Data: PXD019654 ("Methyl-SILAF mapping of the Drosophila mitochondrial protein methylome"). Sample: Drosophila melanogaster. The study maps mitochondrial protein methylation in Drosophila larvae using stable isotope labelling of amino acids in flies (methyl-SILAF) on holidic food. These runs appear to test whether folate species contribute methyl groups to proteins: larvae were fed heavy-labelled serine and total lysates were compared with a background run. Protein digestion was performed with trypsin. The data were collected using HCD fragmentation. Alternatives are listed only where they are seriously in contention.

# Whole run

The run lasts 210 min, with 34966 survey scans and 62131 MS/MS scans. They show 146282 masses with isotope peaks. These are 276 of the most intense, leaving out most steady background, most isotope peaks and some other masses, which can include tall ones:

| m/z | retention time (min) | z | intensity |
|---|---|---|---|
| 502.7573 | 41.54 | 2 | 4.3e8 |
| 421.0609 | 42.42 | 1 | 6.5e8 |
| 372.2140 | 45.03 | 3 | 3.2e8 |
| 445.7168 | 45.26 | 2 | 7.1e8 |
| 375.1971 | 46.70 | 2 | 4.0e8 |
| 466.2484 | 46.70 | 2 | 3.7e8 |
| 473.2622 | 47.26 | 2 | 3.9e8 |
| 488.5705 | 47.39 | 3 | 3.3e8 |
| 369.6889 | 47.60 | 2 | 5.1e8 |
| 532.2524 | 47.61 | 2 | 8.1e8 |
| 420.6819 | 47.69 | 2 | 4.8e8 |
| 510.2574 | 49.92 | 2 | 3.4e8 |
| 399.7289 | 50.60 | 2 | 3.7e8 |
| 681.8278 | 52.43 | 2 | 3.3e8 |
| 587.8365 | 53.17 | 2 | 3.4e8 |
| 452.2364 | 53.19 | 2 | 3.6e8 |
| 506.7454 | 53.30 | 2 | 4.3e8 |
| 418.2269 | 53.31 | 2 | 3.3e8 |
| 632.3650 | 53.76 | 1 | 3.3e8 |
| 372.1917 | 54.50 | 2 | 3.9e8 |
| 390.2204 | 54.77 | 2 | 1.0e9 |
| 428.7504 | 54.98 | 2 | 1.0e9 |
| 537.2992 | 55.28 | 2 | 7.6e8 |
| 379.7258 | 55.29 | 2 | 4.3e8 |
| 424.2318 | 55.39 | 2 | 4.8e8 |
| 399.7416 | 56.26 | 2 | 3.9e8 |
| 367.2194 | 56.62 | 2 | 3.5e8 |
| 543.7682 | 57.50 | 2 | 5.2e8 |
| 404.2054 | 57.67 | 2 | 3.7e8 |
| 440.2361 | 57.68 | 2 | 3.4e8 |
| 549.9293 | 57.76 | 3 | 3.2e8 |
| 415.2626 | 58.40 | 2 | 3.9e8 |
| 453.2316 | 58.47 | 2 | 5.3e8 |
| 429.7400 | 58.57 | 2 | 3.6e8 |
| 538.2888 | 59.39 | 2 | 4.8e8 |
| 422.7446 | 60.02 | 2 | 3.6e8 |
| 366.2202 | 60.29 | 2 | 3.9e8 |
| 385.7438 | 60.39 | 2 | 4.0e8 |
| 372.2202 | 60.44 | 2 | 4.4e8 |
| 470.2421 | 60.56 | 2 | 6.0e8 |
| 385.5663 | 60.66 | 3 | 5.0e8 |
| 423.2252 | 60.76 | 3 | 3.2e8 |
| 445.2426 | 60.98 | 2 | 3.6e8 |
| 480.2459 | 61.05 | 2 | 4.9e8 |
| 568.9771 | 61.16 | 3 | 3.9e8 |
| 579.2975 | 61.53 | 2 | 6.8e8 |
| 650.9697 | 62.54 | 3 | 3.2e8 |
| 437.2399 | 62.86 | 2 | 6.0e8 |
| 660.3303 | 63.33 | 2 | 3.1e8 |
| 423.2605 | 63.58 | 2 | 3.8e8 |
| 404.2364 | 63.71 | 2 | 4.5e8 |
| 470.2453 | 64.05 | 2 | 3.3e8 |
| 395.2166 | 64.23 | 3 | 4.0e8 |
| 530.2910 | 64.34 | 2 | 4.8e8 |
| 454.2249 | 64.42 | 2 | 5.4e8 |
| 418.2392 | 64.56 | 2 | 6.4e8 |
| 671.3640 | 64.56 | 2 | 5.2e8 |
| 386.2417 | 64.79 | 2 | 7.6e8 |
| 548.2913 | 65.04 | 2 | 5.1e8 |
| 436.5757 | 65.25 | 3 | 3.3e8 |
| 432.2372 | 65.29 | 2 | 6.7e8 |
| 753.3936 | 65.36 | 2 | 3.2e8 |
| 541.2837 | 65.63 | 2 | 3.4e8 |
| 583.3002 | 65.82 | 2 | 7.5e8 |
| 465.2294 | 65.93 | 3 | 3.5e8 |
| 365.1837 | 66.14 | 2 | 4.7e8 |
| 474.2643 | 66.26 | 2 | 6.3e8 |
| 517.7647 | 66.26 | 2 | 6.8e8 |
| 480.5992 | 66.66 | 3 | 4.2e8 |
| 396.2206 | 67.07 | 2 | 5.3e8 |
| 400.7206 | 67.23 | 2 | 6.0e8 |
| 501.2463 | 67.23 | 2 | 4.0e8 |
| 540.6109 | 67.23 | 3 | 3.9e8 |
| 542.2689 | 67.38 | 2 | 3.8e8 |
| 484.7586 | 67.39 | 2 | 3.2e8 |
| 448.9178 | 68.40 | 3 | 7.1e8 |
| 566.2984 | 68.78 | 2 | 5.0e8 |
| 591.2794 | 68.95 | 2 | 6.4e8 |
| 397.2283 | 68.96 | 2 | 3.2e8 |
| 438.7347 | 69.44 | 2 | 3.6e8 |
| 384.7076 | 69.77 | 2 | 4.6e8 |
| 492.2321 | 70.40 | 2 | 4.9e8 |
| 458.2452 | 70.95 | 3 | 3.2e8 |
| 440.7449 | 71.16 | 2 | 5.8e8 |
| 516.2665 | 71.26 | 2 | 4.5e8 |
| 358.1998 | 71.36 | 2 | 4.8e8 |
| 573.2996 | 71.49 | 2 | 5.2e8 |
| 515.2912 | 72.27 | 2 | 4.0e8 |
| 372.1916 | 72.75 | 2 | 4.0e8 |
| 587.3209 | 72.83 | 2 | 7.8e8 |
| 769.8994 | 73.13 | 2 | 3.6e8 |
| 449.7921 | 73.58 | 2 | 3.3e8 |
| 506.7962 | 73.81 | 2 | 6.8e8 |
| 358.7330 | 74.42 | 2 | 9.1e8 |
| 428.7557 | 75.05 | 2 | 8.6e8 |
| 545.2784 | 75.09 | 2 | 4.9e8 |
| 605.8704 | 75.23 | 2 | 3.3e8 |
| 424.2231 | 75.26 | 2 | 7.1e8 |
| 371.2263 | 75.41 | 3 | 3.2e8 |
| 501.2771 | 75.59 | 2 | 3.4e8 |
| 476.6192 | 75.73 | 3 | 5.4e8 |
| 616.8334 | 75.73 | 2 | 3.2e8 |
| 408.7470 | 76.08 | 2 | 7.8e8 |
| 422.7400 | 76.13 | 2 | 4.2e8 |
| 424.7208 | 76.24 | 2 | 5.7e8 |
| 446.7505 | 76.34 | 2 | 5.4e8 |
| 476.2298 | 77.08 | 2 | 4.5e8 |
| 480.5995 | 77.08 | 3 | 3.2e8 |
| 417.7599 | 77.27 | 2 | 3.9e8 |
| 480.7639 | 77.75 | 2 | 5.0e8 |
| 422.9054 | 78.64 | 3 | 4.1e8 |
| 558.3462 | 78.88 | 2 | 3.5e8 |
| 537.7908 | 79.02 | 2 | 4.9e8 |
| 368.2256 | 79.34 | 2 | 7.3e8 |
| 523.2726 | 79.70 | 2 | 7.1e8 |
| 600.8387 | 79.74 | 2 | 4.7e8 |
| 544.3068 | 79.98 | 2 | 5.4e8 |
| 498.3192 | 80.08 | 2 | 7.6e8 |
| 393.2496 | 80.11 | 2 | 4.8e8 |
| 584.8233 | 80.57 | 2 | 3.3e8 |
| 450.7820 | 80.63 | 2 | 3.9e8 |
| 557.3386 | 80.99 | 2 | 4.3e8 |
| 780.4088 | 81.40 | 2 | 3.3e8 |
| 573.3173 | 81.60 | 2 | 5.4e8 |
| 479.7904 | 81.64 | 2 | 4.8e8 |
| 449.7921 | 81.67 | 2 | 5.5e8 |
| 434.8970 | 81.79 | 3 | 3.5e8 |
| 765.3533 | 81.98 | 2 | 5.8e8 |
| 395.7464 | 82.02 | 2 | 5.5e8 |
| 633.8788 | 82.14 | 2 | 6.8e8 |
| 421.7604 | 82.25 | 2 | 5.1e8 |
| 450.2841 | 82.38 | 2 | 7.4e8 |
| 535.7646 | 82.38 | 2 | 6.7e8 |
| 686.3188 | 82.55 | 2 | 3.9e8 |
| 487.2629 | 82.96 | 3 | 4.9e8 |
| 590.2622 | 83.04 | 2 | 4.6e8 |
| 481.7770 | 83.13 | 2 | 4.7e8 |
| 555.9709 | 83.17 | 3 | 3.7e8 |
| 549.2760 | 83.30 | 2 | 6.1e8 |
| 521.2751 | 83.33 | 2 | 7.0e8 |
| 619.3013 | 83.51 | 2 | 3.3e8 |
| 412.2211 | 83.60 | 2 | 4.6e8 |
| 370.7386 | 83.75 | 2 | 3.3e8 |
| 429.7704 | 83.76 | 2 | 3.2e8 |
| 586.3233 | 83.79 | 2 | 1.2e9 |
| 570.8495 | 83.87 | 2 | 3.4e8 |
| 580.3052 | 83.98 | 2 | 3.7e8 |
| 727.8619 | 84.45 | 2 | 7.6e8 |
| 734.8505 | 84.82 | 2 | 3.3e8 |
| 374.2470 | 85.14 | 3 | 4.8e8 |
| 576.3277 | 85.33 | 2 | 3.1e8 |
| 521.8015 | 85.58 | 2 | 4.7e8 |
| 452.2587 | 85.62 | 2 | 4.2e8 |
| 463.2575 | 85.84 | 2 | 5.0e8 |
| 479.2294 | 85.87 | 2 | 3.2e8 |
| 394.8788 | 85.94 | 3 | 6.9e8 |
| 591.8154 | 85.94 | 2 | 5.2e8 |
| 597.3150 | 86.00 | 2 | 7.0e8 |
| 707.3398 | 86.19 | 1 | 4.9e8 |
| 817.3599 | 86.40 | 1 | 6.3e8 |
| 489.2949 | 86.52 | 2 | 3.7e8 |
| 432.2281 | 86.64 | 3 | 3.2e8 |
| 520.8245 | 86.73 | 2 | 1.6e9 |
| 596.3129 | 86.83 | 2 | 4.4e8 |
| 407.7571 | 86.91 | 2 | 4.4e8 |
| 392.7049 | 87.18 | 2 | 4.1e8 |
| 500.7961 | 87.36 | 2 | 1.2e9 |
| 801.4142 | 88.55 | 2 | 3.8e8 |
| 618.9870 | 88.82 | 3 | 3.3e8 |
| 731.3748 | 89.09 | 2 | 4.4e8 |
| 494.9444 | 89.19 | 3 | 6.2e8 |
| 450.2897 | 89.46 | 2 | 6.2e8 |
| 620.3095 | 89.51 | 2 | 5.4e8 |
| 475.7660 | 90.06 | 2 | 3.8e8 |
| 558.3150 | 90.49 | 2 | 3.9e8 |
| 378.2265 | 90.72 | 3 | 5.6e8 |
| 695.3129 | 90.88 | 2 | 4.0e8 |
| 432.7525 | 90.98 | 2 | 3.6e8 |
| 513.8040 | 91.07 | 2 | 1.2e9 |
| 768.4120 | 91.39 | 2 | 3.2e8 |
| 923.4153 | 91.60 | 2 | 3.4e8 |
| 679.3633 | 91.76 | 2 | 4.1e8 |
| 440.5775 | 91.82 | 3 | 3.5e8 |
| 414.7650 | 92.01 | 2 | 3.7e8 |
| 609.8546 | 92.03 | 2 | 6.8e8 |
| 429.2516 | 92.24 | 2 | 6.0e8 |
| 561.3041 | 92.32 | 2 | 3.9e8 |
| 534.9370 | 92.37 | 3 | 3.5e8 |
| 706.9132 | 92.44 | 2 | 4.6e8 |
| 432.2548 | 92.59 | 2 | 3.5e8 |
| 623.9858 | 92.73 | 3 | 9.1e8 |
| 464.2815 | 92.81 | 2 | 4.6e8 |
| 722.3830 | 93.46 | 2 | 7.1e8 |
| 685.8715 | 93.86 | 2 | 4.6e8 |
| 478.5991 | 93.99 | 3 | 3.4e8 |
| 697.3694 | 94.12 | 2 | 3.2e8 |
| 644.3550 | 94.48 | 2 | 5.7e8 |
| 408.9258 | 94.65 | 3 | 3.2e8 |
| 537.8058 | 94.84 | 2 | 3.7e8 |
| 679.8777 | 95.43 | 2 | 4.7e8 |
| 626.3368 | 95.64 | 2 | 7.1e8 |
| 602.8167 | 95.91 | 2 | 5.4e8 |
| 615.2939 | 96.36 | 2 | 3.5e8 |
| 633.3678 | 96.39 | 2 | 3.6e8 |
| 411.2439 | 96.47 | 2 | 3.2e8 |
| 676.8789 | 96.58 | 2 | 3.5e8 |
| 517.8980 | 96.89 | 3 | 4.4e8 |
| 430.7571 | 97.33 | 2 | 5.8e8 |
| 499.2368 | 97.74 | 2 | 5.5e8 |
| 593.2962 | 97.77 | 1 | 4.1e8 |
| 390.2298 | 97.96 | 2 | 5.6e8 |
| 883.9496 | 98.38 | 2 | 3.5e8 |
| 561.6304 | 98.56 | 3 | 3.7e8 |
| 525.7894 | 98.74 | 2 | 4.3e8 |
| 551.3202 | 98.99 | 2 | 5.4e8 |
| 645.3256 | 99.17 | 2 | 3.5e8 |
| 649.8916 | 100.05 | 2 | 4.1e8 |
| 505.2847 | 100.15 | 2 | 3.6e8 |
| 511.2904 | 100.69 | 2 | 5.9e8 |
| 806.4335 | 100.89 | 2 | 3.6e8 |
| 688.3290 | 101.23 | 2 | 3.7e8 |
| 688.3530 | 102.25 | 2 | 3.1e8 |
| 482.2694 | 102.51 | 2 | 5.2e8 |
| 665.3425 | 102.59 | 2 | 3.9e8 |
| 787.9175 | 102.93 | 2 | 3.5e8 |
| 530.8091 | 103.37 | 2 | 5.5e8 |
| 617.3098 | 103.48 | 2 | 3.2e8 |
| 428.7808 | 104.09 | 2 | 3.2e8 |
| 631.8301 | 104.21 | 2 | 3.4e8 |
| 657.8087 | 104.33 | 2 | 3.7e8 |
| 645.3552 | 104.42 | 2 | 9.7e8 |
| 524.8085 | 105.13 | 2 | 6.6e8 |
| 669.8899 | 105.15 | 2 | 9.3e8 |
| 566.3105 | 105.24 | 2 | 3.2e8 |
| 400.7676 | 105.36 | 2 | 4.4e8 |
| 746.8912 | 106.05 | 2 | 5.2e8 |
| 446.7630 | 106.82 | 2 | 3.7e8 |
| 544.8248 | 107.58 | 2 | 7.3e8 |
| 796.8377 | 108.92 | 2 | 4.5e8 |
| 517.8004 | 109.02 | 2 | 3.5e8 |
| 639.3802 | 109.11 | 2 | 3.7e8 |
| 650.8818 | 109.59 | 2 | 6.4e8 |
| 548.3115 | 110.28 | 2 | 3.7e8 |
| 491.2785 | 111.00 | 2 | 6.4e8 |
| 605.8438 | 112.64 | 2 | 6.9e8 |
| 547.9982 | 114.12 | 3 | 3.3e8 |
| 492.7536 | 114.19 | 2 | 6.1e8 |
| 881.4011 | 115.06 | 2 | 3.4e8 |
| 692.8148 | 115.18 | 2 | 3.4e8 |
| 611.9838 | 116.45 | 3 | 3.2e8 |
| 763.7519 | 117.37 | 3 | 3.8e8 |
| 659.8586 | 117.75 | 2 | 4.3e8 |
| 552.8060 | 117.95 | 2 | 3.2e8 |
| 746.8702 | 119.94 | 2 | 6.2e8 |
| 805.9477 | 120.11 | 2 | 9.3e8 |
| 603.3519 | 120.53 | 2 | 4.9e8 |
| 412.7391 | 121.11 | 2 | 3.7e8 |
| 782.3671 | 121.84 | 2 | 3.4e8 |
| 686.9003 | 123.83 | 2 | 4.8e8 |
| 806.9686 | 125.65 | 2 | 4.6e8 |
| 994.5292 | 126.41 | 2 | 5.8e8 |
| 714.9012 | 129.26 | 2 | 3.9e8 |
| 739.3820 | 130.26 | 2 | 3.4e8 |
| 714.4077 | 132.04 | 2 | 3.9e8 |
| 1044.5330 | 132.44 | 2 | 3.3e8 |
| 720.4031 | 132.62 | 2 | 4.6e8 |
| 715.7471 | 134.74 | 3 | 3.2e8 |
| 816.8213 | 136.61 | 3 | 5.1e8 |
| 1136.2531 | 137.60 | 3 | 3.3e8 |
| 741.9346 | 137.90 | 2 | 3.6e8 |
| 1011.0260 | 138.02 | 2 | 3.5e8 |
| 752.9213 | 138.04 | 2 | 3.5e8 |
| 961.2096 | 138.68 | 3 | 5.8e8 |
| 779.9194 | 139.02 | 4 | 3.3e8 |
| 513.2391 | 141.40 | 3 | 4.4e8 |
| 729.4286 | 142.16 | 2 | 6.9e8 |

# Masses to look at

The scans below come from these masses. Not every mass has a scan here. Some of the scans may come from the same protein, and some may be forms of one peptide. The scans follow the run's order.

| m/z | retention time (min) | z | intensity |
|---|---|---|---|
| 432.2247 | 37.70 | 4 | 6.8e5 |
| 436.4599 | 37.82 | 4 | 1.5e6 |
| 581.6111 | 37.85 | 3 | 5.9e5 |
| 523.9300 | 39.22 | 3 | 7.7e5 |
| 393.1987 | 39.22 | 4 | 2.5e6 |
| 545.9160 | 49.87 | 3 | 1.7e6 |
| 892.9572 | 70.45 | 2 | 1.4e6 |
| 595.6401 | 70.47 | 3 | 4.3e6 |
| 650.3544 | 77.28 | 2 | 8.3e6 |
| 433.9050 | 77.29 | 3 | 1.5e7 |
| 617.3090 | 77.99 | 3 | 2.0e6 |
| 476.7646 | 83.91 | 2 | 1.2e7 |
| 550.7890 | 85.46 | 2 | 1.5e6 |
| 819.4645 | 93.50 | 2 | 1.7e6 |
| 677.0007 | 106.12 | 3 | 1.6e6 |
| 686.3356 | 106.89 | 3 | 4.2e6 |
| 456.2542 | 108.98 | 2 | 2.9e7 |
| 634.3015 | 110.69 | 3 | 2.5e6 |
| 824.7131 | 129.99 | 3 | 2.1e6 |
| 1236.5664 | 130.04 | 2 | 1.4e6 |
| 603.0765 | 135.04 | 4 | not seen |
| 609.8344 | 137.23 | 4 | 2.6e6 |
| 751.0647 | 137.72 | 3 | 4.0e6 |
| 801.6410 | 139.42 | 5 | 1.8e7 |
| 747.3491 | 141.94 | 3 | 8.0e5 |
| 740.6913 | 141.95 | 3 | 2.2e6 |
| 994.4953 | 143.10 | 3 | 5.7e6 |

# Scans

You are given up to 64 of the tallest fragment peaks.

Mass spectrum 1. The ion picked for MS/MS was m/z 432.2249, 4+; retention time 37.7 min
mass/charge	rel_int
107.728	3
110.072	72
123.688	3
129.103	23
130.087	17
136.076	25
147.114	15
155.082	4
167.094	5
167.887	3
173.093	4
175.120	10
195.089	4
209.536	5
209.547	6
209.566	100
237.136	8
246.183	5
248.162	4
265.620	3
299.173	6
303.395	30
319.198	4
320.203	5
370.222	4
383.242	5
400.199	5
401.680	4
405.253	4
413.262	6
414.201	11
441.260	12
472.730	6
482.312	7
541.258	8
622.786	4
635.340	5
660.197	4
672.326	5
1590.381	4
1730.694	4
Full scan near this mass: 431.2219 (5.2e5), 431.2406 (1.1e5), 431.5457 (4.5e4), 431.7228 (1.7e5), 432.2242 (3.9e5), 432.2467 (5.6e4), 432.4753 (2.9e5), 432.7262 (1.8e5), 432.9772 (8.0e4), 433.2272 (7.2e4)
Explained peaks:
147.114  y1 +K
246.183  y2 +V
383.242  y3 +H
482.312  y4 +V
370.222  b3 +RVN
441.260  b4 +A
635.340  b6 +HG
472.730  b9++ +HGD
541.258  b10++ +H
622.786  b11++ +Y
672.326  b12++ +V
129.103  y1-H2O
130.087  y1-NH3
413.262  a4
167.094  internal-HG-CO
195.089  internal-HG
237.136  internal-VH
400.199  internal-HYV
110.072  imm H
136.076  imm Y
Best hit: RVNAHGHGDHYVHVK [0.99]
Source protein: DnaJ homolog l(2)tid, mitochondrial (l(2)tid, Q27237)

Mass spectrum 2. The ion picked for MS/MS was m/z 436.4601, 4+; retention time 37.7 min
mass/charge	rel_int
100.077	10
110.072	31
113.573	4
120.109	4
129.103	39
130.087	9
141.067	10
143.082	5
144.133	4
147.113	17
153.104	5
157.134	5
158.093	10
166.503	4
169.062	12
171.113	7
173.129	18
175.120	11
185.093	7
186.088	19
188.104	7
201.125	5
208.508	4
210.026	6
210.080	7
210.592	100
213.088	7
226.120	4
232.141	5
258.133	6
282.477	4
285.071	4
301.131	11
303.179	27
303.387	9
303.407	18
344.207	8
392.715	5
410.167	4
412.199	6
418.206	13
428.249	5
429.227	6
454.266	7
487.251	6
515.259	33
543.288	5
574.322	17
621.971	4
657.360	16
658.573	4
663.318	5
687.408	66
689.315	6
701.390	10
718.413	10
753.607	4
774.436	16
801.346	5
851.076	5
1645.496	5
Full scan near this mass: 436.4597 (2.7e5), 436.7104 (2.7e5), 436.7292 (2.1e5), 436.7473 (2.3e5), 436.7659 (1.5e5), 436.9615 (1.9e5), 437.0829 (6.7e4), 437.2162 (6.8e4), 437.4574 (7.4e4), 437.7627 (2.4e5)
Explained peaks:
175.120  y1 +R
232.141  y2 +G
303.179  y3 +A
418.206  y4 +D
515.259  y5 +P
258.133  y5++
429.227  b3 +KYH
663.318  b11++
158.093  y1-NH3
412.199  b3-NH3
110.072  imm H
Best hit: KYHPDTNKEDPDAGR [0.90]
Source protein: DnaJ homolog l(2)tid, mitochondrial (l(2)tid, Q27237)

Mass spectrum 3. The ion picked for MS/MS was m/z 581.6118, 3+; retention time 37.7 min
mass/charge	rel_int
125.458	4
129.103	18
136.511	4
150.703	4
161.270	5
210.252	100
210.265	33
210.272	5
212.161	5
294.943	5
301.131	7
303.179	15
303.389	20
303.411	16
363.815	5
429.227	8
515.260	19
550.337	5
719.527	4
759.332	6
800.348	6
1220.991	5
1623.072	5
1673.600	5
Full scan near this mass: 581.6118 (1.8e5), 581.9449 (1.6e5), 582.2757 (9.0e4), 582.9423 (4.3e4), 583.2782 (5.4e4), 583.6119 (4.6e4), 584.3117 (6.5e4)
Same neutral mass as scan 2, in a different charge state and at about the same time. Shared peaks include that scan's b3, y3 and y5.
Explained peaks:
303.179  y3 +AGR
515.260  y5 +PD
759.332  y7 +ED
429.227  b3 +KYH
Best hit: KYHPDTNKEDPDAGR [0.90]
Source protein: DnaJ homolog l(2)tid, mitochondrial (l(2)tid, Q27237)

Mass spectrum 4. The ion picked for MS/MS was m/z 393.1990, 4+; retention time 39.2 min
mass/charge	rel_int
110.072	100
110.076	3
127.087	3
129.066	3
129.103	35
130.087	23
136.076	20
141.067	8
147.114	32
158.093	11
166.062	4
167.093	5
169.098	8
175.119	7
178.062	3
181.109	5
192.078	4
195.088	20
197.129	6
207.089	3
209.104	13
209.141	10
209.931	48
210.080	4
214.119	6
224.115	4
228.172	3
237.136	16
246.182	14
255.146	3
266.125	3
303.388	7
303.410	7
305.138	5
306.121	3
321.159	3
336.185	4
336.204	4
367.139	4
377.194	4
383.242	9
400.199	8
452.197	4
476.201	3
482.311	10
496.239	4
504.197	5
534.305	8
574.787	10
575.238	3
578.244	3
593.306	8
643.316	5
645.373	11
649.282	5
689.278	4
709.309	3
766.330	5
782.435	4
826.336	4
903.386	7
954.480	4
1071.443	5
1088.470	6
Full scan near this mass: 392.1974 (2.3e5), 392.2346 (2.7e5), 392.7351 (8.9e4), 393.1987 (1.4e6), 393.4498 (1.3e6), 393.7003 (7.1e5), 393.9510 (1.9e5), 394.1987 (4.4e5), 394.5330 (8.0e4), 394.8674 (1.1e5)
Relative to scan 1, this peptide measures about 156.10 Da lighter. The peaks in common include scan 1's y1, y2, y3 and y4. Moved by the same mass: scan 1's b3 to 214.119 (b2 here).
Explained peaks:
147.114  y1 +K
246.182  y2 +V
383.242  y3 +H
482.311  y4 +V
645.373  y5 +Y
782.435  y6 +H
954.480  y8 +GD
574.787  y10++ +GH
643.316  y11++ +H
214.119  b2 +VN
1088.470  b10
129.103  y1-H2O
130.087  y1-NH3
228.172  y2-H2O
1071.443  b10-NH3
167.093  internal-HG-CO
181.109  internal-AH-CO
195.088  internal-HG
209.104  internal-AH
209.141  internal-VH-CO
237.136  internal-VH
266.125  internal-AHG
336.204  internal-VHV
367.139  internal-GHGD
400.199  internal-HYV
110.072  imm H
136.076  imm Y
Best hit: VNAHGHGDHYVHVK [0.99]
Source protein: DnaJ homolog l(2)tid, mitochondrial (l(2)tid, Q27237)

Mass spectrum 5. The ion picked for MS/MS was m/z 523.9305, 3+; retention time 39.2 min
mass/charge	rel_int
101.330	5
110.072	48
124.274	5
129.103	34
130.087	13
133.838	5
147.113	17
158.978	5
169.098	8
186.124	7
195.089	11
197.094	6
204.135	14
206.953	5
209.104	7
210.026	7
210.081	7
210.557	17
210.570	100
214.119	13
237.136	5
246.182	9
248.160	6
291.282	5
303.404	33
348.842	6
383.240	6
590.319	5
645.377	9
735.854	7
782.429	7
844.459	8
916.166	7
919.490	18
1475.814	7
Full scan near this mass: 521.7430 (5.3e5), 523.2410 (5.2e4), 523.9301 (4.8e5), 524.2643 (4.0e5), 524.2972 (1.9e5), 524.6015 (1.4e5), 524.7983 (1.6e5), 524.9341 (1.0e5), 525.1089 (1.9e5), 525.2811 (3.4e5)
Same neutral mass as scan 4, in a different charge state and at about the same time. The peaks in common include that scan's b2, y1, y2, y3, y5 and y6.
Explained peaks:
147.113  y1 +K
246.182  y2 +V
383.240  y3 +H
645.377  y5 +YV
782.429  y6 +H
735.854  y13++
214.119  b2 +VN
129.103  y1-H2O
130.087  y1-NH3
197.094  b2-NH3
186.124  a2
110.072  imm H
Best hit: VNAHGHGDHYVHVK [0.99]
Source protein: DnaJ homolog l(2)tid, mitochondrial (l(2)tid, Q27237)

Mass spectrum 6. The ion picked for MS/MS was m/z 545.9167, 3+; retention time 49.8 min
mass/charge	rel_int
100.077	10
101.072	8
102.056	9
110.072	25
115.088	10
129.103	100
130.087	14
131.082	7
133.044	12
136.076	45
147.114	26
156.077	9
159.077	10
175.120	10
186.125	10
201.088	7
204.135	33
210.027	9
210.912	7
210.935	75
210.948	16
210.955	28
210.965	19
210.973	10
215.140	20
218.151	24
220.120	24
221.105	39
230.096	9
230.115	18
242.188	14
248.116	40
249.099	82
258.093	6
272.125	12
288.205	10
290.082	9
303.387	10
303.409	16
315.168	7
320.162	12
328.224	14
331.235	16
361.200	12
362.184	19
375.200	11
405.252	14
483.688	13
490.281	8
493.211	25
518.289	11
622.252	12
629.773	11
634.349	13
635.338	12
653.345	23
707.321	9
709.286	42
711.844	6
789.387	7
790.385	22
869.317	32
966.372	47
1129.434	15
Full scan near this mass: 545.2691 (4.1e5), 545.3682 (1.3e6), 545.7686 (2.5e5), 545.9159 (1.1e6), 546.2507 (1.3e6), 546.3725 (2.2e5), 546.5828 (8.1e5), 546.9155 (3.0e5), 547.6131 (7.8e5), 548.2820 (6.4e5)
Explained peaks:
147.114  y1 +K
204.135  y2 +G
493.211  y4 +C(+57.02)E
622.252  y5 +E
709.286  y6 +S
869.317  y7 +C(+57.02)
966.372  y8 +P
483.688  y8++
1129.434  y9 +Y
129.103  y1-H2O
130.087  y1-NH3
186.125  y2-H2O
315.168  y3-H2O
248.116  b2-H2O
249.099  b2-NH3
361.200  b3-H2O
362.184  b3-NH3
490.281  b4-NH3
653.345  b5-NH3
101.072  a1
230.096  internal-PC(+57.02)-CO
242.188  internal-IK
258.093  internal-PC(+57.02)
290.082  internal-EC(+57.02)
405.252  internal-IKY
102.056  imm E
110.072  imm H
133.044  imm C(cam)
136.076  imm Y
Best hit: QHIKYPC(+57.02)SEC(+57.02)EGK [0.99]
Source protein: DnaJ homolog l(2)tid, mitochondrial (l(2)tid, Q27237)

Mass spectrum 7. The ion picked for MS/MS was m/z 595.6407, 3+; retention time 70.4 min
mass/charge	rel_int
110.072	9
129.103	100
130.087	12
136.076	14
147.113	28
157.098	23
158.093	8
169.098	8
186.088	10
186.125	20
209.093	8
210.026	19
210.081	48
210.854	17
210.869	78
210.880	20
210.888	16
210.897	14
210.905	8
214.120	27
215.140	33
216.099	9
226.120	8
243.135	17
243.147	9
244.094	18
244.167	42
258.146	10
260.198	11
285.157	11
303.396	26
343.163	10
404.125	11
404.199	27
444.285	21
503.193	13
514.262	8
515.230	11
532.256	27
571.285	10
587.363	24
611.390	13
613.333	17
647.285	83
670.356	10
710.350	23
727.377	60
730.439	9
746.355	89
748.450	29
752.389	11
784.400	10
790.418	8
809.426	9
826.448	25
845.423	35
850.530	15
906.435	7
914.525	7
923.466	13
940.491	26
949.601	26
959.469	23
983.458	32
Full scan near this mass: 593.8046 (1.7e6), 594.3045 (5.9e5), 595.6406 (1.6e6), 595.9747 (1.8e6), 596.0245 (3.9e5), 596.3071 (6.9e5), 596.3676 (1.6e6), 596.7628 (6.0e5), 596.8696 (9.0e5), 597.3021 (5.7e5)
Explained peaks:
147.113  y1 +K
244.167  y2 +P
404.199  y3 +C(+57.02)
532.256  y4 +Q
647.285  y5 +D
746.355  y6 +V
845.423  y7 +V
959.469  y8 +N
157.098  b2 +GV
514.262  b5 +NKD
613.333  b6 +V
727.377  b7 +N
826.448  b8 +V
940.491  b9 +N
130.087  y1-NH3
515.230  y4-NH3
710.350  b7-NH3
809.426  b8-NH3
923.466  b9-NH3
129.103  a2
243.147  a3
186.125  internal-VN-CO
214.120  internal-VN
216.099  internal-DQ-CO
244.094  internal-DQ
343.163  internal-VDQ
404.125  internal-DQC(+57.02)
503.193  internal-VDQC(+57.02)
Best hit: GVNKDVNVNVVDQC(+57.02)PK [0.99]
Source protein: DnaJ homolog l(2)tid, mitochondrial (l(2)tid, Q27237)
Further peaks fit a co-eluting peptide: EIVLRHPSLK (2+, m/z 596.37): b2 243.135, y2 260.198, y4 444.285, b5 611.390, b6 748.450, y7 850.530, y8 949.601

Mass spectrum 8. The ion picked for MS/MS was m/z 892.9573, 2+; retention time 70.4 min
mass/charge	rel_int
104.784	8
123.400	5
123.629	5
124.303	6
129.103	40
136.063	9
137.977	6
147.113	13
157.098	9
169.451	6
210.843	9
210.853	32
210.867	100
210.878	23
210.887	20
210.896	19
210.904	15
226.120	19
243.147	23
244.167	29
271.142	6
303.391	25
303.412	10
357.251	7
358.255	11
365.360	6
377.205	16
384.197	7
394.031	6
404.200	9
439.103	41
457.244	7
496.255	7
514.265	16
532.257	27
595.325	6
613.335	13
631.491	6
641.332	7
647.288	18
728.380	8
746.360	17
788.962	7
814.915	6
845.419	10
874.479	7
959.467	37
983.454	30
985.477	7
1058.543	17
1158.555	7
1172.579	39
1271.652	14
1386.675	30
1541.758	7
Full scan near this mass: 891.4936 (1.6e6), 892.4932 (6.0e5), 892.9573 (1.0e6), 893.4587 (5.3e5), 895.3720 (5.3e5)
The same neutral mass as scan 7, in a different charge state and at about the same time. The peaks in common include scan 7's y1, y2, y3, y4, y5, y6, y7 and y8.
Explained peaks:
147.113  y1 +K
244.167  y2 +P
404.200  y3 +C(+57.02)
532.257  y4 +Q
647.288  y5 +D
746.360  y6 +V
845.419  y7 +V
959.467  y8 +N
1058.543  y9 +V
1172.579  y10 +N
1271.652  y11 +V
1386.675  y12 +D
814.915  y14++ +NK
157.098  b2 +GV
271.142  b3 +N
514.265  b5 +KD
613.335  b6 +V
1541.758  b14
496.255  b5-H2O
595.325  b6-H2O
129.103  a2
243.147  a3
457.244  internal-VNKD
Best hit: GVNKDVNVNVVDQC(+57.02)PK [0.99]
Source protein: DnaJ homolog l(2)tid, mitochondrial (l(2)tid, Q27237)

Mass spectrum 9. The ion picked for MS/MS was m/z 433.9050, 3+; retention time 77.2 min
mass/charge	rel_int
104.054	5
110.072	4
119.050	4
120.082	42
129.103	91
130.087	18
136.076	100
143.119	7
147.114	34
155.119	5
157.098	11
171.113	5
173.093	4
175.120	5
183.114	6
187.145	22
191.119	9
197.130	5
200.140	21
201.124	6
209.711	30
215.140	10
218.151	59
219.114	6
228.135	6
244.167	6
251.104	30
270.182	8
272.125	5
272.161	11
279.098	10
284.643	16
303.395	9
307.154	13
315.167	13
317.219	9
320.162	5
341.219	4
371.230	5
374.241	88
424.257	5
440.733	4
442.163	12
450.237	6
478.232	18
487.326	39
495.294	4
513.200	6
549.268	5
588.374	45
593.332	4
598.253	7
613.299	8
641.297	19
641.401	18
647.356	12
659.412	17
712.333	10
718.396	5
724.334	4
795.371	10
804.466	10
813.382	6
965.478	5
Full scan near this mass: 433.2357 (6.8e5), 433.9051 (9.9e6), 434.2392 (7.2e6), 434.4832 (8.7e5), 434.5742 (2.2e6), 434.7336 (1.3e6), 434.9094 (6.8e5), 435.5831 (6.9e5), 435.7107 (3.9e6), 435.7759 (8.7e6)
Explained peaks:
147.114  y1 +K
218.151  y2 +A
317.219  y3 +V
374.241  y4 +G
487.326  y5 +L
244.167  y5++
588.374  y6 +T
659.412  y7 +A
200.140  b2 +AK
315.167  b3 +D
478.232  b4 +Y
641.297  b5 +Y
712.333  b6 +A
813.382  b7 +T
129.103  y1-H2O
130.087  y1-NH3
201.124  y2-NH3
641.401  y7-H2O
804.466  y8-H2O
183.114  b2-NH3
795.371  b7-H2O
965.478  b9-H2O
450.237  a4
613.299  a5
143.119  internal-LG-CO
157.098  internal-GV
171.113  internal-LG
173.093  internal-AT
187.145  internal-TL-CO
197.130  internal-TL-H2O
215.140  internal-TL
228.135  internal-GVA
251.104  internal-DY-CO
270.182  internal-LGV
272.161  internal-TLG
279.098  internal-DY
341.219  internal-LGVA
371.230  internal-TLGV
442.163  internal-DYY
513.200  internal-DYYA
136.076  imm Y
Best hit: AKDYYATLGVAK [0.99]
Source protein: DnaJ homolog l(2)tid, mitochondrial (l(2)tid, Q27237)

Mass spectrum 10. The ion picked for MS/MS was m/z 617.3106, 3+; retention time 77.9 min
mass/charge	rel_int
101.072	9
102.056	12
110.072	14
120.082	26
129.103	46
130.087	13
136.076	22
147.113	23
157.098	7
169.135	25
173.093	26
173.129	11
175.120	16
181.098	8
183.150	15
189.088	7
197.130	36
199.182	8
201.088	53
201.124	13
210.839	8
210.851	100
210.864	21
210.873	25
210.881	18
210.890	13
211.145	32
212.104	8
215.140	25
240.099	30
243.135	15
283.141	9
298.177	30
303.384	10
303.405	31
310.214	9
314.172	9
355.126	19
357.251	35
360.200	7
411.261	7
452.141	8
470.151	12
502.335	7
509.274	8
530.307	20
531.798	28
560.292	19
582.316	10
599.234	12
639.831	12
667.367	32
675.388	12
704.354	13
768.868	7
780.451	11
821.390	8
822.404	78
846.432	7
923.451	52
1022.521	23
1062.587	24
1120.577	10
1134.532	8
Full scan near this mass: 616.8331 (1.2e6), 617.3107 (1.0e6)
Explained peaks:
175.120  y1 +R
360.200  y3 +AN
530.307  y5 +GI
667.367  y6 +H
780.451  y7 +I
1062.587  y10 +PGQ
531.798  y10++
582.316  y11++ +T
639.831  y12++ +D
704.354  y13++ +E
768.868  y14++ +E
201.088  b2 +AE
314.172  b3 +L
173.093  a2
283.141  internal-PGQ
101.072  imm Q
102.056  imm E
110.072  imm H
Best hit: AELEEDTPGQIHGIANR [0.99]
Source protein: DnaJ homolog l(2)tid, mitochondrial (l(2)tid, Q27237)

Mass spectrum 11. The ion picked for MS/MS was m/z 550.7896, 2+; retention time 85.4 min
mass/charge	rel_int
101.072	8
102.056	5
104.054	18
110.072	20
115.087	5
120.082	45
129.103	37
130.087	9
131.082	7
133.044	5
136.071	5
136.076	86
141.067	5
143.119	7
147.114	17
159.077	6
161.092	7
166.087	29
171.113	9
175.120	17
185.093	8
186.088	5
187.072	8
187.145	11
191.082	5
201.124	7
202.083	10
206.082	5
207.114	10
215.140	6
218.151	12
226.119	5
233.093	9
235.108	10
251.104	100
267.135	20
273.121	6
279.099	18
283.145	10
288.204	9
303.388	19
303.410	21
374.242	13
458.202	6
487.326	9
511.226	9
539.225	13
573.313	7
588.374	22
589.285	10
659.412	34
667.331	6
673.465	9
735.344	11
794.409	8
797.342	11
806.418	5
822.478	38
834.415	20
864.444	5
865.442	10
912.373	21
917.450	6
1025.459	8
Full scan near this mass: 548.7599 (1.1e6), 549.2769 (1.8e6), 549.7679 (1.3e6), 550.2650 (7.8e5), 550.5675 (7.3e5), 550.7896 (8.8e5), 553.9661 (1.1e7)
Relative to scan 9, the neutral mass is about 199.13 Da lighter. Recurring here: that scan's y1, y2, y4, y5, y6 and y7. Shifted by that mass: that scan's b4 to 279.099 (b2 here).
Explained peaks:
147.114  y1 +K
218.151  y2 +A
374.242  y4 +GV
487.326  y5 +L
588.374  y6 +T
659.412  y7 +A
822.478  y8 +Y
279.099  b2 +DY
129.103  y1-H2O
130.087  y1-NH3
201.124  y2-NH3
251.104  a2
136.076  imm Y
Best hit: DYYATLGVAK [0.99]
Source protein: DnaJ homolog l(2)tid, mitochondrial (l(2)tid, Q27237)

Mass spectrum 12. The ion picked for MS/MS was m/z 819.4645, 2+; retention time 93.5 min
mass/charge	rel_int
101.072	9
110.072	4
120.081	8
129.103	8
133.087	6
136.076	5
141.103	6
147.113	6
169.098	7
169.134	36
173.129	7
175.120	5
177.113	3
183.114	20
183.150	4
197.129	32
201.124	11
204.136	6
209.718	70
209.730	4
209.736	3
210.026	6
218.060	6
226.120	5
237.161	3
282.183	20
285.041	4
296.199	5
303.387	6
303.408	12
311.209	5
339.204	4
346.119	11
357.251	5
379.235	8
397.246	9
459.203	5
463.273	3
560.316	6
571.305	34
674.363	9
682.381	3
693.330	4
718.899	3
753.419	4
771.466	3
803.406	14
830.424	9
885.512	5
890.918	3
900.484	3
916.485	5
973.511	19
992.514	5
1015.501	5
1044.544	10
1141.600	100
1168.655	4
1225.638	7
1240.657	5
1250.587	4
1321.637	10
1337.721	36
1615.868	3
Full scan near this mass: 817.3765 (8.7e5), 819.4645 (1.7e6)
Explained peaks:
175.120  y1 +R
560.316  y5
674.363  y6 +N
803.406  y7 +E
916.485  y8 +I
973.511  y9 +G
1044.544  y10 +A
1141.600  y11 +P
571.305  y11++
1337.721  y13 +PV
718.899  y14++ +V
201.124  b2 +VT
397.246  b4 +VP
183.114  b2-H2O
282.183  b3-H2O
379.235  b4-H2O
173.129  a2
141.103  internal-PA-CO
169.098  internal-PA
169.134  internal-VP-CO
197.129  internal-VP
226.120  internal-PAG
296.199  internal-VPV
339.204  internal-PAGI
101.072  imm Q
Best hit: VTVPVPAGIENGQTVR isolated at M+1 [0.99]
Source protein: DnaJ homolog l(2)tid, mitochondrial (l(2)tid, Q27237)

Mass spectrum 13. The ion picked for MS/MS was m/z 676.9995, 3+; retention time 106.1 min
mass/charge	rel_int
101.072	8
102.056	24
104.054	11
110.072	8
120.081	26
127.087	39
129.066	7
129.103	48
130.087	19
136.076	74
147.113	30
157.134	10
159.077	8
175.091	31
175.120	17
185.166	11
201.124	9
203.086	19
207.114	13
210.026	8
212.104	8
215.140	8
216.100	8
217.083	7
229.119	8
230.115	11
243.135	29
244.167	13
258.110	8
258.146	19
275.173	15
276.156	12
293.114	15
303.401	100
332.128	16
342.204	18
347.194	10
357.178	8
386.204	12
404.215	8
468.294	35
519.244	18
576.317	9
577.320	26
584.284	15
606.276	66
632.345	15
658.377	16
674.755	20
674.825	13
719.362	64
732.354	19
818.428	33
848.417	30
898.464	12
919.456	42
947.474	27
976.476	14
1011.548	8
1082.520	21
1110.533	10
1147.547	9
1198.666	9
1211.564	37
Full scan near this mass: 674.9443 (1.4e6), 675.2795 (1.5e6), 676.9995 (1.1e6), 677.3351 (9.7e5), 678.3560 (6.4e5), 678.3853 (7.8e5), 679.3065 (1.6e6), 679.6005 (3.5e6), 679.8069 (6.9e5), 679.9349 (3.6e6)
Explained peaks:
147.113  y1 +K
275.173  y2 +Q
404.215  y3 +E
519.244  y4 +D
606.276  y5 +S
818.428  y7 +VL
947.474  y8 +E
1110.533  y9 +Y
632.345  b5
848.417  b7 +SE
919.456  b8 +A
1082.520  b9 +Y
1211.564  b10 +E
129.103  y1-H2O
130.087  y1-NH3
258.146  y2-NH3
386.204  y3-H2O
201.124  internal-LS
217.083  internal-SE
229.119  internal-EV
230.115  internal-QE-CO
258.110  internal-QE
293.114  internal-YE
342.204  internal-EVL
357.178  internal-QEV
101.072  imm Q
102.056  imm E
120.081  imm F
136.076  imm Y
Best hit: KFQEVSEAYEVLSDEQK [0.99]
Source protein: DnaJ homolog l(2)tid, mitochondrial (l(2)tid, Q27237)

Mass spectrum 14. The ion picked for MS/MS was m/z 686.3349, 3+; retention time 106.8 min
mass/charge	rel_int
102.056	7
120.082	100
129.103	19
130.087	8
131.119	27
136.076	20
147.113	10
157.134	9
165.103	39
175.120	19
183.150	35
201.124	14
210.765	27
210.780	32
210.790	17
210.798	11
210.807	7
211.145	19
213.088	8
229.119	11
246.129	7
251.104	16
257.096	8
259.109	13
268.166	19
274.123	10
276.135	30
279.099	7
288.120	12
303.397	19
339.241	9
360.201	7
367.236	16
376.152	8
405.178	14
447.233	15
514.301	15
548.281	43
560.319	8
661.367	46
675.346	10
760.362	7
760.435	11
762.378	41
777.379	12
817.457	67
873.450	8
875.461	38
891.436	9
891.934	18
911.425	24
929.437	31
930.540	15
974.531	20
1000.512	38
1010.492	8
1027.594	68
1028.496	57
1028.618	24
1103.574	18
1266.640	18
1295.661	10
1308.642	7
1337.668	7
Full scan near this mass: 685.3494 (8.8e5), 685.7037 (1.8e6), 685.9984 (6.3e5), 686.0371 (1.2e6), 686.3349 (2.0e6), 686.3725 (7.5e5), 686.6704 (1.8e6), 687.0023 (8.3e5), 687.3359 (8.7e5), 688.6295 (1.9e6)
Explained peaks:
175.120  y1 +R
560.319  y4 +EQK
675.346  y5 +D
762.378  y6 +S
875.461  y7 +L
974.531  y8 +V
1103.574  y9 +E
1266.640  y10 +Y
1337.668  y11 +A
777.379  y13++ +SE
891.436  y15++ +EV
276.135  b2 +FQ
405.178  b3 +E
259.109  b2-NH3
288.120  internal-SEA
102.056  imm E
120.082  imm F
136.076  imm Y
891.934  y15++ iso1
Best hit: FQEVSEAYEVLSDEQKR [0.99]
Source protein: DnaJ homolog l(2)tid, mitochondrial (l(2)tid, Q27237)

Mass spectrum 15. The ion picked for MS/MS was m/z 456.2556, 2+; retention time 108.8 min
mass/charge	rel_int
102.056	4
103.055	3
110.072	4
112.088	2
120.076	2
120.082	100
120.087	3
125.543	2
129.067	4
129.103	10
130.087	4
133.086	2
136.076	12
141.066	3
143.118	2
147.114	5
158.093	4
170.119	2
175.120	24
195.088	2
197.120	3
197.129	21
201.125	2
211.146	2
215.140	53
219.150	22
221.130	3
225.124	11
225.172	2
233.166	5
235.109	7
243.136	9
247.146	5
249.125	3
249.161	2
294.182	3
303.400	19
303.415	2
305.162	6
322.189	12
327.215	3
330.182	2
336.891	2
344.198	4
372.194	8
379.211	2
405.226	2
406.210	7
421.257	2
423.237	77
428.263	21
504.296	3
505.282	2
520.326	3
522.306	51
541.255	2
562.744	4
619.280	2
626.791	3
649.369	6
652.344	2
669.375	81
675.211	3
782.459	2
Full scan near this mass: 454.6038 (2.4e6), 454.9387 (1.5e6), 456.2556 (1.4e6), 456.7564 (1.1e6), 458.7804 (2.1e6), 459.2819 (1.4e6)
Explained peaks:
175.120  y1 +R
322.189  y2 +F
423.237  y3 +T
522.306  y4 +V
669.375  y5 +F
782.459  y6 +L
243.136  b2 +EL
158.093  y1-NH3
305.162  y2-NH3
405.226  y3-H2O
406.210  y3-NH3
504.296  y4-H2O
505.282  y4-NH3
652.344  y5-NH3
225.124  b2-H2O
372.194  b3-H2O
102.056  a1
215.140  a2
201.125  internal-VT
219.150  internal-FV-CO
221.130  internal-TF-CO
247.146  internal-FV
249.125  internal-TF
112.088  imm R-NH3
120.082  imm F
Best hit: ELFVTFR [0.99]
Source protein: DnaJ homolog l(2)tid, mitochondrial (l(2)tid, Q27237)

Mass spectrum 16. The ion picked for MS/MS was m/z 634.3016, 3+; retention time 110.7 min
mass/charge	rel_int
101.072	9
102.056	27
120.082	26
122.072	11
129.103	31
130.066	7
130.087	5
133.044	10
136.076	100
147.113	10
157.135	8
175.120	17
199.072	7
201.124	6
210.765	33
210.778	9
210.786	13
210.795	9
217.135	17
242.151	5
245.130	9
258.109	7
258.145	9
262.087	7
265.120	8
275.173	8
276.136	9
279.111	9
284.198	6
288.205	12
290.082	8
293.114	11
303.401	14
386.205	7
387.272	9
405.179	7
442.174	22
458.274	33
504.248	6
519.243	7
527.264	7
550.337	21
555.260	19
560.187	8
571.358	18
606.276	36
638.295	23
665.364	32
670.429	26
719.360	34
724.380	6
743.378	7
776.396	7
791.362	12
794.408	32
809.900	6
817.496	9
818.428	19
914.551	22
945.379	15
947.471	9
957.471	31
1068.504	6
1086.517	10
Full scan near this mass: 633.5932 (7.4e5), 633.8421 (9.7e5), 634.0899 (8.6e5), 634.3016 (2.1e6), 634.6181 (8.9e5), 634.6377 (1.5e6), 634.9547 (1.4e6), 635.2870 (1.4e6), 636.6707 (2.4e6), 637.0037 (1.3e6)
Compared with scan 13, the neutral mass is about 128.09 Da lighter. Recurring here: scan 13's y1, y2, y4, y5, y7 and y8. Moved by the same mass: that scan's b5 to 504.248 (b4 here), b8 to 791.362 (b7 here).
Explained peaks:
147.113  y1 +K
275.173  y2 +Q
519.243  y4 +DE
606.276  y5 +S
719.360  y6 +L
818.428  y7 +V
947.471  y8 +E
276.136  b2 +FQ
405.179  b3 +E
504.248  b4 +V
791.362  b7 +SEA
129.103  y1-H2O
130.087  y1-NH3
258.145  y2-NH3
386.205  y3-H2O
101.072  imm Q
102.056  imm E
120.082  imm F
136.076  imm Y
Best hit: FQEVSEAYEVLSDEQK [0.99]
Source protein: DnaJ homolog l(2)tid, mitochondrial (l(2)tid, Q27237)

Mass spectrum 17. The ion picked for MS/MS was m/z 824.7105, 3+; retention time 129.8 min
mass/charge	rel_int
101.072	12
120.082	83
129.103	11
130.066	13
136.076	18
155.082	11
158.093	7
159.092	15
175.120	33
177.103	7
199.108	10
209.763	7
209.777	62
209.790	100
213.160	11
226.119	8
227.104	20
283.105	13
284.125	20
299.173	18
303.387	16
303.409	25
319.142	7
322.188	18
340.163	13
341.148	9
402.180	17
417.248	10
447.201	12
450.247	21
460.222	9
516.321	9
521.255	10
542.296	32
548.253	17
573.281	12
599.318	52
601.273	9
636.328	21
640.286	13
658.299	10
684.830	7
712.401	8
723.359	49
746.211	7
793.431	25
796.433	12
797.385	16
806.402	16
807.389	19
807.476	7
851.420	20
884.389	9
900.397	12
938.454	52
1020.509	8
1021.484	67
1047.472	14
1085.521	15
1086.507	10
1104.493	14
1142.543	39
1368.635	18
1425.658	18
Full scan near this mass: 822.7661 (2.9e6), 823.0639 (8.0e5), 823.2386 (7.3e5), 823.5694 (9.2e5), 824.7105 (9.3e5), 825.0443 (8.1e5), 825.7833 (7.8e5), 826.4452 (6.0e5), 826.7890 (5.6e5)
Explained peaks:
175.120  y1 +R
322.188  y2 +F
450.247  y3 +Q
636.328  y4 +W
723.359  y5 +S
851.420  y6 +Q
938.454  y7 +S
1085.521  y8 +F
1142.543  y9 +G
1368.635  y11 +PE
684.830  y11++
1425.658  y12 +G
447.201  b5
601.273  b7 +PG
658.299  b8 +G
900.397  b12
1047.472  b13 +F
1104.493  b14 +G
283.105  b4-NH3
640.286  b8-H2O
101.072  a1
158.093  a2
573.281  a7
155.082  internal-PG
199.108  internal-PE-CO
227.104  internal-PE
284.125  internal-GPE
319.142  internal-GGGF
340.163  internal-PGGGA
341.148  internal-GPEG
402.180  internal-QSW
120.082  imm F
159.092  imm W
Best hit: QGGGFPGGGAGGFGPEGFSQSWQFR [0.99]
Source protein: DnaJ homolog l(2)tid, mitochondrial (l(2)tid, Q27237)

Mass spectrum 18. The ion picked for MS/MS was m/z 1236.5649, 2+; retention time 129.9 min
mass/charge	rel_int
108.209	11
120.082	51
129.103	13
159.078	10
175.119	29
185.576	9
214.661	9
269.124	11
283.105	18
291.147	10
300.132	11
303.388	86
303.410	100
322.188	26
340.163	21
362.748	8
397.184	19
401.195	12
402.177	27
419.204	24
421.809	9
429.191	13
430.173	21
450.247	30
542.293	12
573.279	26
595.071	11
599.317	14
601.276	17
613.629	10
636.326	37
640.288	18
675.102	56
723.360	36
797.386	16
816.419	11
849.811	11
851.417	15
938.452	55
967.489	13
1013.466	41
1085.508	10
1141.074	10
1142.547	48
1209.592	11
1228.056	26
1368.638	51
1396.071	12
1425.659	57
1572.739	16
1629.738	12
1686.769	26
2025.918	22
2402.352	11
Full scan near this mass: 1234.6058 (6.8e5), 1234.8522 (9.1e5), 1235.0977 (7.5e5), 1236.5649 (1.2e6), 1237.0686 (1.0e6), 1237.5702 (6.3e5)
The same neutral mass as scan 17, in a different charge state and at about the same time. Recurring here: that scan's y3, y4, y5, y6, y7, y9, y11 and y12.
Explained peaks:
175.119  y1 +R
322.188  y2 +F
450.247  y3 +Q
636.326  y4 +W
723.360  y5 +S
851.417  y6 +Q
938.452  y7 +S
1142.547  y9 +GF
1368.638  y11 +PE
1425.659  y12 +G
1572.739  y13 +F
1629.738  y14 +G
1686.769  y15 +G
2025.918  y20
1013.466  y20++
300.132  b4
601.276  b7 +FPG
283.105  b4-NH3
429.191  b5-H2O
430.173  b5-NH3
640.288  b8-H2O
573.279  a7
1228.056  precursor-NH3++
269.124  internal-PGGG
340.163  internal-PGGGA
397.184  internal-PGGGAG
402.177  internal-QSW
120.082  imm F
Best hit: QGGGFPGGGAGGFGPEGFSQSWQFR [0.99]
Source protein: DnaJ homolog l(2)tid, mitochondrial (l(2)tid, Q27237)

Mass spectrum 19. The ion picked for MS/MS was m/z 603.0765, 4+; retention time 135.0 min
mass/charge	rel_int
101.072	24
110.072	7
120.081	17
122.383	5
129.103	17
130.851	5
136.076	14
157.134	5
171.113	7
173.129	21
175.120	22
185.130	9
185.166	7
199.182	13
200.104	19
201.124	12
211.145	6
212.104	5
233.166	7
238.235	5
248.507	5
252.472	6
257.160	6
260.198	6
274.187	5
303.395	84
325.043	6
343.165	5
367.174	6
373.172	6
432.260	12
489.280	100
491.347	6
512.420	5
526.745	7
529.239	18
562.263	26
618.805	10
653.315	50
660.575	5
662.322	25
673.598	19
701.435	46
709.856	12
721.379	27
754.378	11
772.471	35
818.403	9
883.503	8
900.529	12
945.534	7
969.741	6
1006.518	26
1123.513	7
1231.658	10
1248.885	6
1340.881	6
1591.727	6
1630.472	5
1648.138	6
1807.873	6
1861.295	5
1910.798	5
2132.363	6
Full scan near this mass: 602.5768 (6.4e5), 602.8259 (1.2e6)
Explained peaks:
175.120  y1 +R
274.187  y2 +V
432.260  y4 +GT
489.280  y5 +G
701.435  y7 +VL
772.471  y8 +A
900.529  y9 +Q
529.239  b5
526.745  b10++
1123.513  b11 +A
562.263  b11++
618.805  b12++ +I
662.322  b13++ +S
754.378  b15++ +LA
818.403  b16++ +Q
257.160  y2-NH3
883.503  y9-NH3
653.315  b13-H2O++
709.856  b14-H2O++
157.134  internal-AI-CO
171.113  internal-AV
173.129  internal-IS-CO
185.130  internal-AI
200.104  internal-AQ
201.124  internal-IS
343.165  internal-GADV
101.072  imm Q
110.072  imm H
Best hit: REGADVHTDAAISLAQAVLGGTVR isolated at M+2 [0.99]
Source protein: DnaJ homolog l(2)tid, mitochondrial (l(2)tid, Q27237)

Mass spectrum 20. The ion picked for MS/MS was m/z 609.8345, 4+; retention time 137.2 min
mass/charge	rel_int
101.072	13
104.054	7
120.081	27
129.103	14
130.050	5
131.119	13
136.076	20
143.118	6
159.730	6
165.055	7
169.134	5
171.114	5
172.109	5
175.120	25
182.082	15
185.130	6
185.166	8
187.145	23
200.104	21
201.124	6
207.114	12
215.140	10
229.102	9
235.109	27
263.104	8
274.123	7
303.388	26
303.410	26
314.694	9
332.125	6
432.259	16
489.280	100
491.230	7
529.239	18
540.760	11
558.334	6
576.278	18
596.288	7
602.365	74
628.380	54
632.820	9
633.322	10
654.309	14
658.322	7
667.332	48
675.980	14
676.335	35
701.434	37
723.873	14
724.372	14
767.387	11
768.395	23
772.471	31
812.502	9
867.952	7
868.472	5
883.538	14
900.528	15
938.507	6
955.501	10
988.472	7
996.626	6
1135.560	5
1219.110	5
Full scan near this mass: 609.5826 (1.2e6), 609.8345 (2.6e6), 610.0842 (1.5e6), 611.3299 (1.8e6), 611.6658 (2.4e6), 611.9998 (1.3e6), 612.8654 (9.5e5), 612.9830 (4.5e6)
Explained peaks:
175.120  y1 +R
432.259  y4 +GTV
489.280  y5 +G
602.365  y6 +L
701.434  y7 +V
772.471  y8 +A
900.528  y9 +Q
529.239  b5
491.230  b9++
540.760  b10++ +V
576.278  b11++ +A
632.820  b12++ +I
676.335  b13++ +S
768.395  b15++ +LA
867.952  b17++ +QA
667.332  b13-H2O++
723.873  b14-H2O++
724.372  b14-NH3++
143.118  internal-VA-CO
171.114  internal-VA
172.109  internal-AQ-CO
185.130  internal-AI
200.104  internal-AQ
201.124  internal-IS
101.072  imm Q
633.322  b12++ iso1
Best hit: REGADVHTDVAISLAQAVLGGTVR isolated at M+1 [0.99]
Source protein: a variant or close relative of DnaJ homolog l(2)tid, mitochondrial (l(2)tid, Q27237)

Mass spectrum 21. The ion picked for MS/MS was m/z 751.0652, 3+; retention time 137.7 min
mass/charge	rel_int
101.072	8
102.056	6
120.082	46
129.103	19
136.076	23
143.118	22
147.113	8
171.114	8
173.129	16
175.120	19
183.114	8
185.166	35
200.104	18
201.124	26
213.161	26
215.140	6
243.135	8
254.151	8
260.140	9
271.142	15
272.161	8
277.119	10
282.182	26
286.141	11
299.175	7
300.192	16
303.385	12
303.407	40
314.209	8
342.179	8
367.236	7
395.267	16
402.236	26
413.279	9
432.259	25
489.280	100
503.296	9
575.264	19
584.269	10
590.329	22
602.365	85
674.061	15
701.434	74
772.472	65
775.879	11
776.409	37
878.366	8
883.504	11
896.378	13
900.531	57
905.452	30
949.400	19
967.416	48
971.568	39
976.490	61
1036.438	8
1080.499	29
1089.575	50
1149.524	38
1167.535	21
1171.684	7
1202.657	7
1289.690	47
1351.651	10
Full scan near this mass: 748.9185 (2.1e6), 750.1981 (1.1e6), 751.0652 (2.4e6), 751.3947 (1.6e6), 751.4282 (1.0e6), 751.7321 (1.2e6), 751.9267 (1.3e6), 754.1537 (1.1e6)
Explained peaks:
175.120  y1 +R
432.259  y4 +GTV
489.280  y5 +G
602.365  y6 +L
701.434  y7 +V
772.472  y8 +A
900.531  y9 +Q
971.568  y10 +A
1171.684  y12 +SL
896.378  b9
967.416  b10 +A
1080.499  b11 +I
1167.535  b12 +S
584.269  b12++
1351.651  b14 +LA
775.879  b16++ +QA
883.504  y9-NH3
878.366  b9-H2O
949.400  b10-H2O
1149.524  b12-H2O
575.264  b12-H2O++
102.056  a1
143.118  internal-AV-CO
171.114  internal-AV
173.129  internal-IS-CO
183.114  internal-IS-H2O
200.104  internal-AQ
201.124  internal-IS
254.151  internal-AIS-H2O
271.142  internal-AQA
272.161  internal-AIS
286.141  internal-ADV
299.175  internal-QAV
314.209  internal-ISL
101.072  imm Q
Best hit: EGADVHTDAAISLAQAVLGGTVR [0.99]
Source protein: DnaJ homolog l(2)tid, mitochondrial (l(2)tid, Q27237)
Further peaks fit a co-eluting peptide: IVSILAEWSTLNR (2+, m/z 751.43): b2 213.161, b3 300.192, b4 413.279, y4 503.296, y5 590.329, y6 776.409, y7 905.452, y8 976.490, y9 1089.575, y10 1202.657, y11 1289.690

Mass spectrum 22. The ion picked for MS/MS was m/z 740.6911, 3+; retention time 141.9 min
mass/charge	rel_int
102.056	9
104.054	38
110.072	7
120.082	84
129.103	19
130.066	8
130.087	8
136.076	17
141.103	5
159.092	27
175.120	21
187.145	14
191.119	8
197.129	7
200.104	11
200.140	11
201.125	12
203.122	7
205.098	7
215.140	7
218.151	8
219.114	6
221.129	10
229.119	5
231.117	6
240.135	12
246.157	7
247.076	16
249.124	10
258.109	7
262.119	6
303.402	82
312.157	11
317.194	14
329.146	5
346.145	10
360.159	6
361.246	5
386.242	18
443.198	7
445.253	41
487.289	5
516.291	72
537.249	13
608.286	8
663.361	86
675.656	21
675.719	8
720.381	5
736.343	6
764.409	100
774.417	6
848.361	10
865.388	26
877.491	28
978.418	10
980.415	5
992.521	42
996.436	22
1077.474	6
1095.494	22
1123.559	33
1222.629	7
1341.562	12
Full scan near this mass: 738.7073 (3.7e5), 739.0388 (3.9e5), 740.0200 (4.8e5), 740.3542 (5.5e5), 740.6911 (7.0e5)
Explained peaks:
175.120  y1 +R
246.157  y2 +A
317.194  y3 +A
445.253  y4 +Q
516.291  y5 +A
663.361  y6 +F
764.409  y7 +T
877.491  y8 +L
992.521  y9 +D
1123.559  y10 +M
1222.629  y11 +V
205.098  b2 +FG
537.249  b5 +FGQ
608.286  b6 +A
736.343  b7 +Q
865.388  b8 +E
996.436  b9 +M
1095.494  b10 +V
1341.562  b12 +MD
848.361  b8-NH3
978.418  b9-H2O
187.145  internal-LT-CO
191.119  internal-FA-CO
197.129  internal-LT-H2O
200.104  internal-QA
201.125  internal-DL-CO
203.122  internal-MV-CO
215.140  internal-LT
219.114  internal-FA
221.129  internal-TF-CO
229.119  internal-DL
231.117  internal-MV
247.076  internal-MD
249.124  internal-TF
258.109  internal-QE
262.119  internal-GFG
329.146  internal-AQE
346.145  internal-VMD
360.159  internal-EMV
102.056  imm E
104.054  imm M
120.082  imm F
Best hit: FGFGQAQEMVMDLTFAQAAR isolated at M+2 [0.99]
Source protein: DnaJ homolog l(2)tid, mitochondrial (l(2)tid, Q27237)

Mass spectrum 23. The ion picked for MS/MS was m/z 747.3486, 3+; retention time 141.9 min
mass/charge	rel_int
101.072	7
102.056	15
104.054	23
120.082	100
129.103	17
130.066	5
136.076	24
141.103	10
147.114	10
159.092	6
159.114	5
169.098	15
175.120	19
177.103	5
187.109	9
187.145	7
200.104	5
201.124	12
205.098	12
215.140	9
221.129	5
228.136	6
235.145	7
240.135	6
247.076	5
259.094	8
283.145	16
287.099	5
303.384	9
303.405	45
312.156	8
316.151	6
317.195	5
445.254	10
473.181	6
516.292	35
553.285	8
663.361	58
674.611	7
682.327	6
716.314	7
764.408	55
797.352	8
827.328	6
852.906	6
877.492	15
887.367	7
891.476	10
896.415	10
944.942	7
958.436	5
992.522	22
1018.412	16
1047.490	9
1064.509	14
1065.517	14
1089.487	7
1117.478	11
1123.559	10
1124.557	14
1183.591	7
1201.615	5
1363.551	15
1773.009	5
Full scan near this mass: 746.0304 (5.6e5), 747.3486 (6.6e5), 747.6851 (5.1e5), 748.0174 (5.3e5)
Explained peaks:
175.120  y1 +R
317.195  y3 +AA
445.254  y4 +Q
516.292  y5 +A
663.361  y6 +F
764.408  y7 +T
877.492  y8 +L
992.522  y9 +D
1123.559  y10 +M
944.942  y17++
205.098  b2 +FG
887.367  b8
1018.412  b9 +M
1117.478  b10 +V
1363.551  b12 +MD
553.285  y10-H2O++
177.103  a2
1089.487  a10
187.145  internal-LT-CO
200.104  internal-QA
215.140  internal-LT
247.076  internal-MD
101.072  imm Q
104.054  imm M
120.082  imm F
Best hit: FGFGQAQEMVMDLTFAQAAR and a sodium ion in place of a proton (+21.982 Da), position not fixed by the fragments [0.90]
Source protein: DnaJ homolog l(2)tid, mitochondrial (l(2)tid, Q27237)

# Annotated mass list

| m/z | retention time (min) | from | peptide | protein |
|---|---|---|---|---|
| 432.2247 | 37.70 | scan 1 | RVNAHGHGDHYVHVK | l(2)tid |
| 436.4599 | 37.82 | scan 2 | KYHPDTNKEDPDAGR | l(2)tid |
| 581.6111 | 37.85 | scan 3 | KYHPDTNKEDPDAGR | l(2)tid |
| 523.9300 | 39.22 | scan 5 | VNAHGHGDHYVHVK | l(2)tid |
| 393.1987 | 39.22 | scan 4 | VNAHGHGDHYVHVK | l(2)tid |
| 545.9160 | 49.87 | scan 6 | QHIKYPC(+57.02)SEC(+57.02)EGK | l(2)tid |
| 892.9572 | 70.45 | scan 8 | GVNKDVNVNVVDQC(+57.02)PK | l(2)tid |
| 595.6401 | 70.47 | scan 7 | GVNKDVNVNVVDQC(+57.02)PK | l(2)tid |
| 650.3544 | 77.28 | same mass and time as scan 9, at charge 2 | AKDYYATLGVAK | l(2)tid |
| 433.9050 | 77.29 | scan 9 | AKDYYATLGVAK | l(2)tid |
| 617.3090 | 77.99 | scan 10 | AELEEDTPGQIHGIANR | l(2)tid |
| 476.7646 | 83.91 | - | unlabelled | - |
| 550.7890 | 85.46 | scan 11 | DYYATLGVAK | l(2)tid |
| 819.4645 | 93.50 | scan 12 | VTVPVPAGIENGQTVR isolated at M+1 | l(2)tid |
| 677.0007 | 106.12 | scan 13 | KFQEVSEAYEVLSDEQK | l(2)tid |
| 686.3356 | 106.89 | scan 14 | FQEVSEAYEVLSDEQKR | l(2)tid |
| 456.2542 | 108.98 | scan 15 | ELFVTFR | l(2)tid |
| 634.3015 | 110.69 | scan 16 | FQEVSEAYEVLSDEQK | l(2)tid |
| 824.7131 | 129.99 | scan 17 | QGGGFPGGGAGGFGPEGFSQSWQFR | l(2)tid |
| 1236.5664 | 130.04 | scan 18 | QGGGFPGGGAGGFGPEGFSQSWQFR | l(2)tid |
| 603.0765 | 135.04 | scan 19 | REGADVHTDAAISLAQAVLGGTVR isolated at M+2 | l(2)tid |
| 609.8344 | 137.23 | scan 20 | REGADVHTDVAISLAQAVLGGTVR isolated at M+1 | a variant or close relative of l(2)tid |
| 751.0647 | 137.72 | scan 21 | EGADVHTDAAISLAQAVLGGTVR | l(2)tid |
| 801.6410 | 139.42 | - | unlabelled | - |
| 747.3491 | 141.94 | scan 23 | FGFGQAQEMVMDLTFAQAAR with a sodium ion in place of a proton (+21.982 Da) (unlocalised) | l(2)tid |
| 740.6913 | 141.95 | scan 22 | FGFGQAQEMVMDLTFAQAAR isolated at M+2 | l(2)tid |
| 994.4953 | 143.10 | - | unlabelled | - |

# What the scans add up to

- Scans 1, 2, 3, 4, 5, 6, 7, 8, 9, 10, 11, 12, 13, 14, 15, 16, 17, 18, 19, 20, 21, 22 and 23: 18 peptides of DnaJ homolog l(2)tid, mitochondrial (l(2)tid, Q27237) or of its close relatives.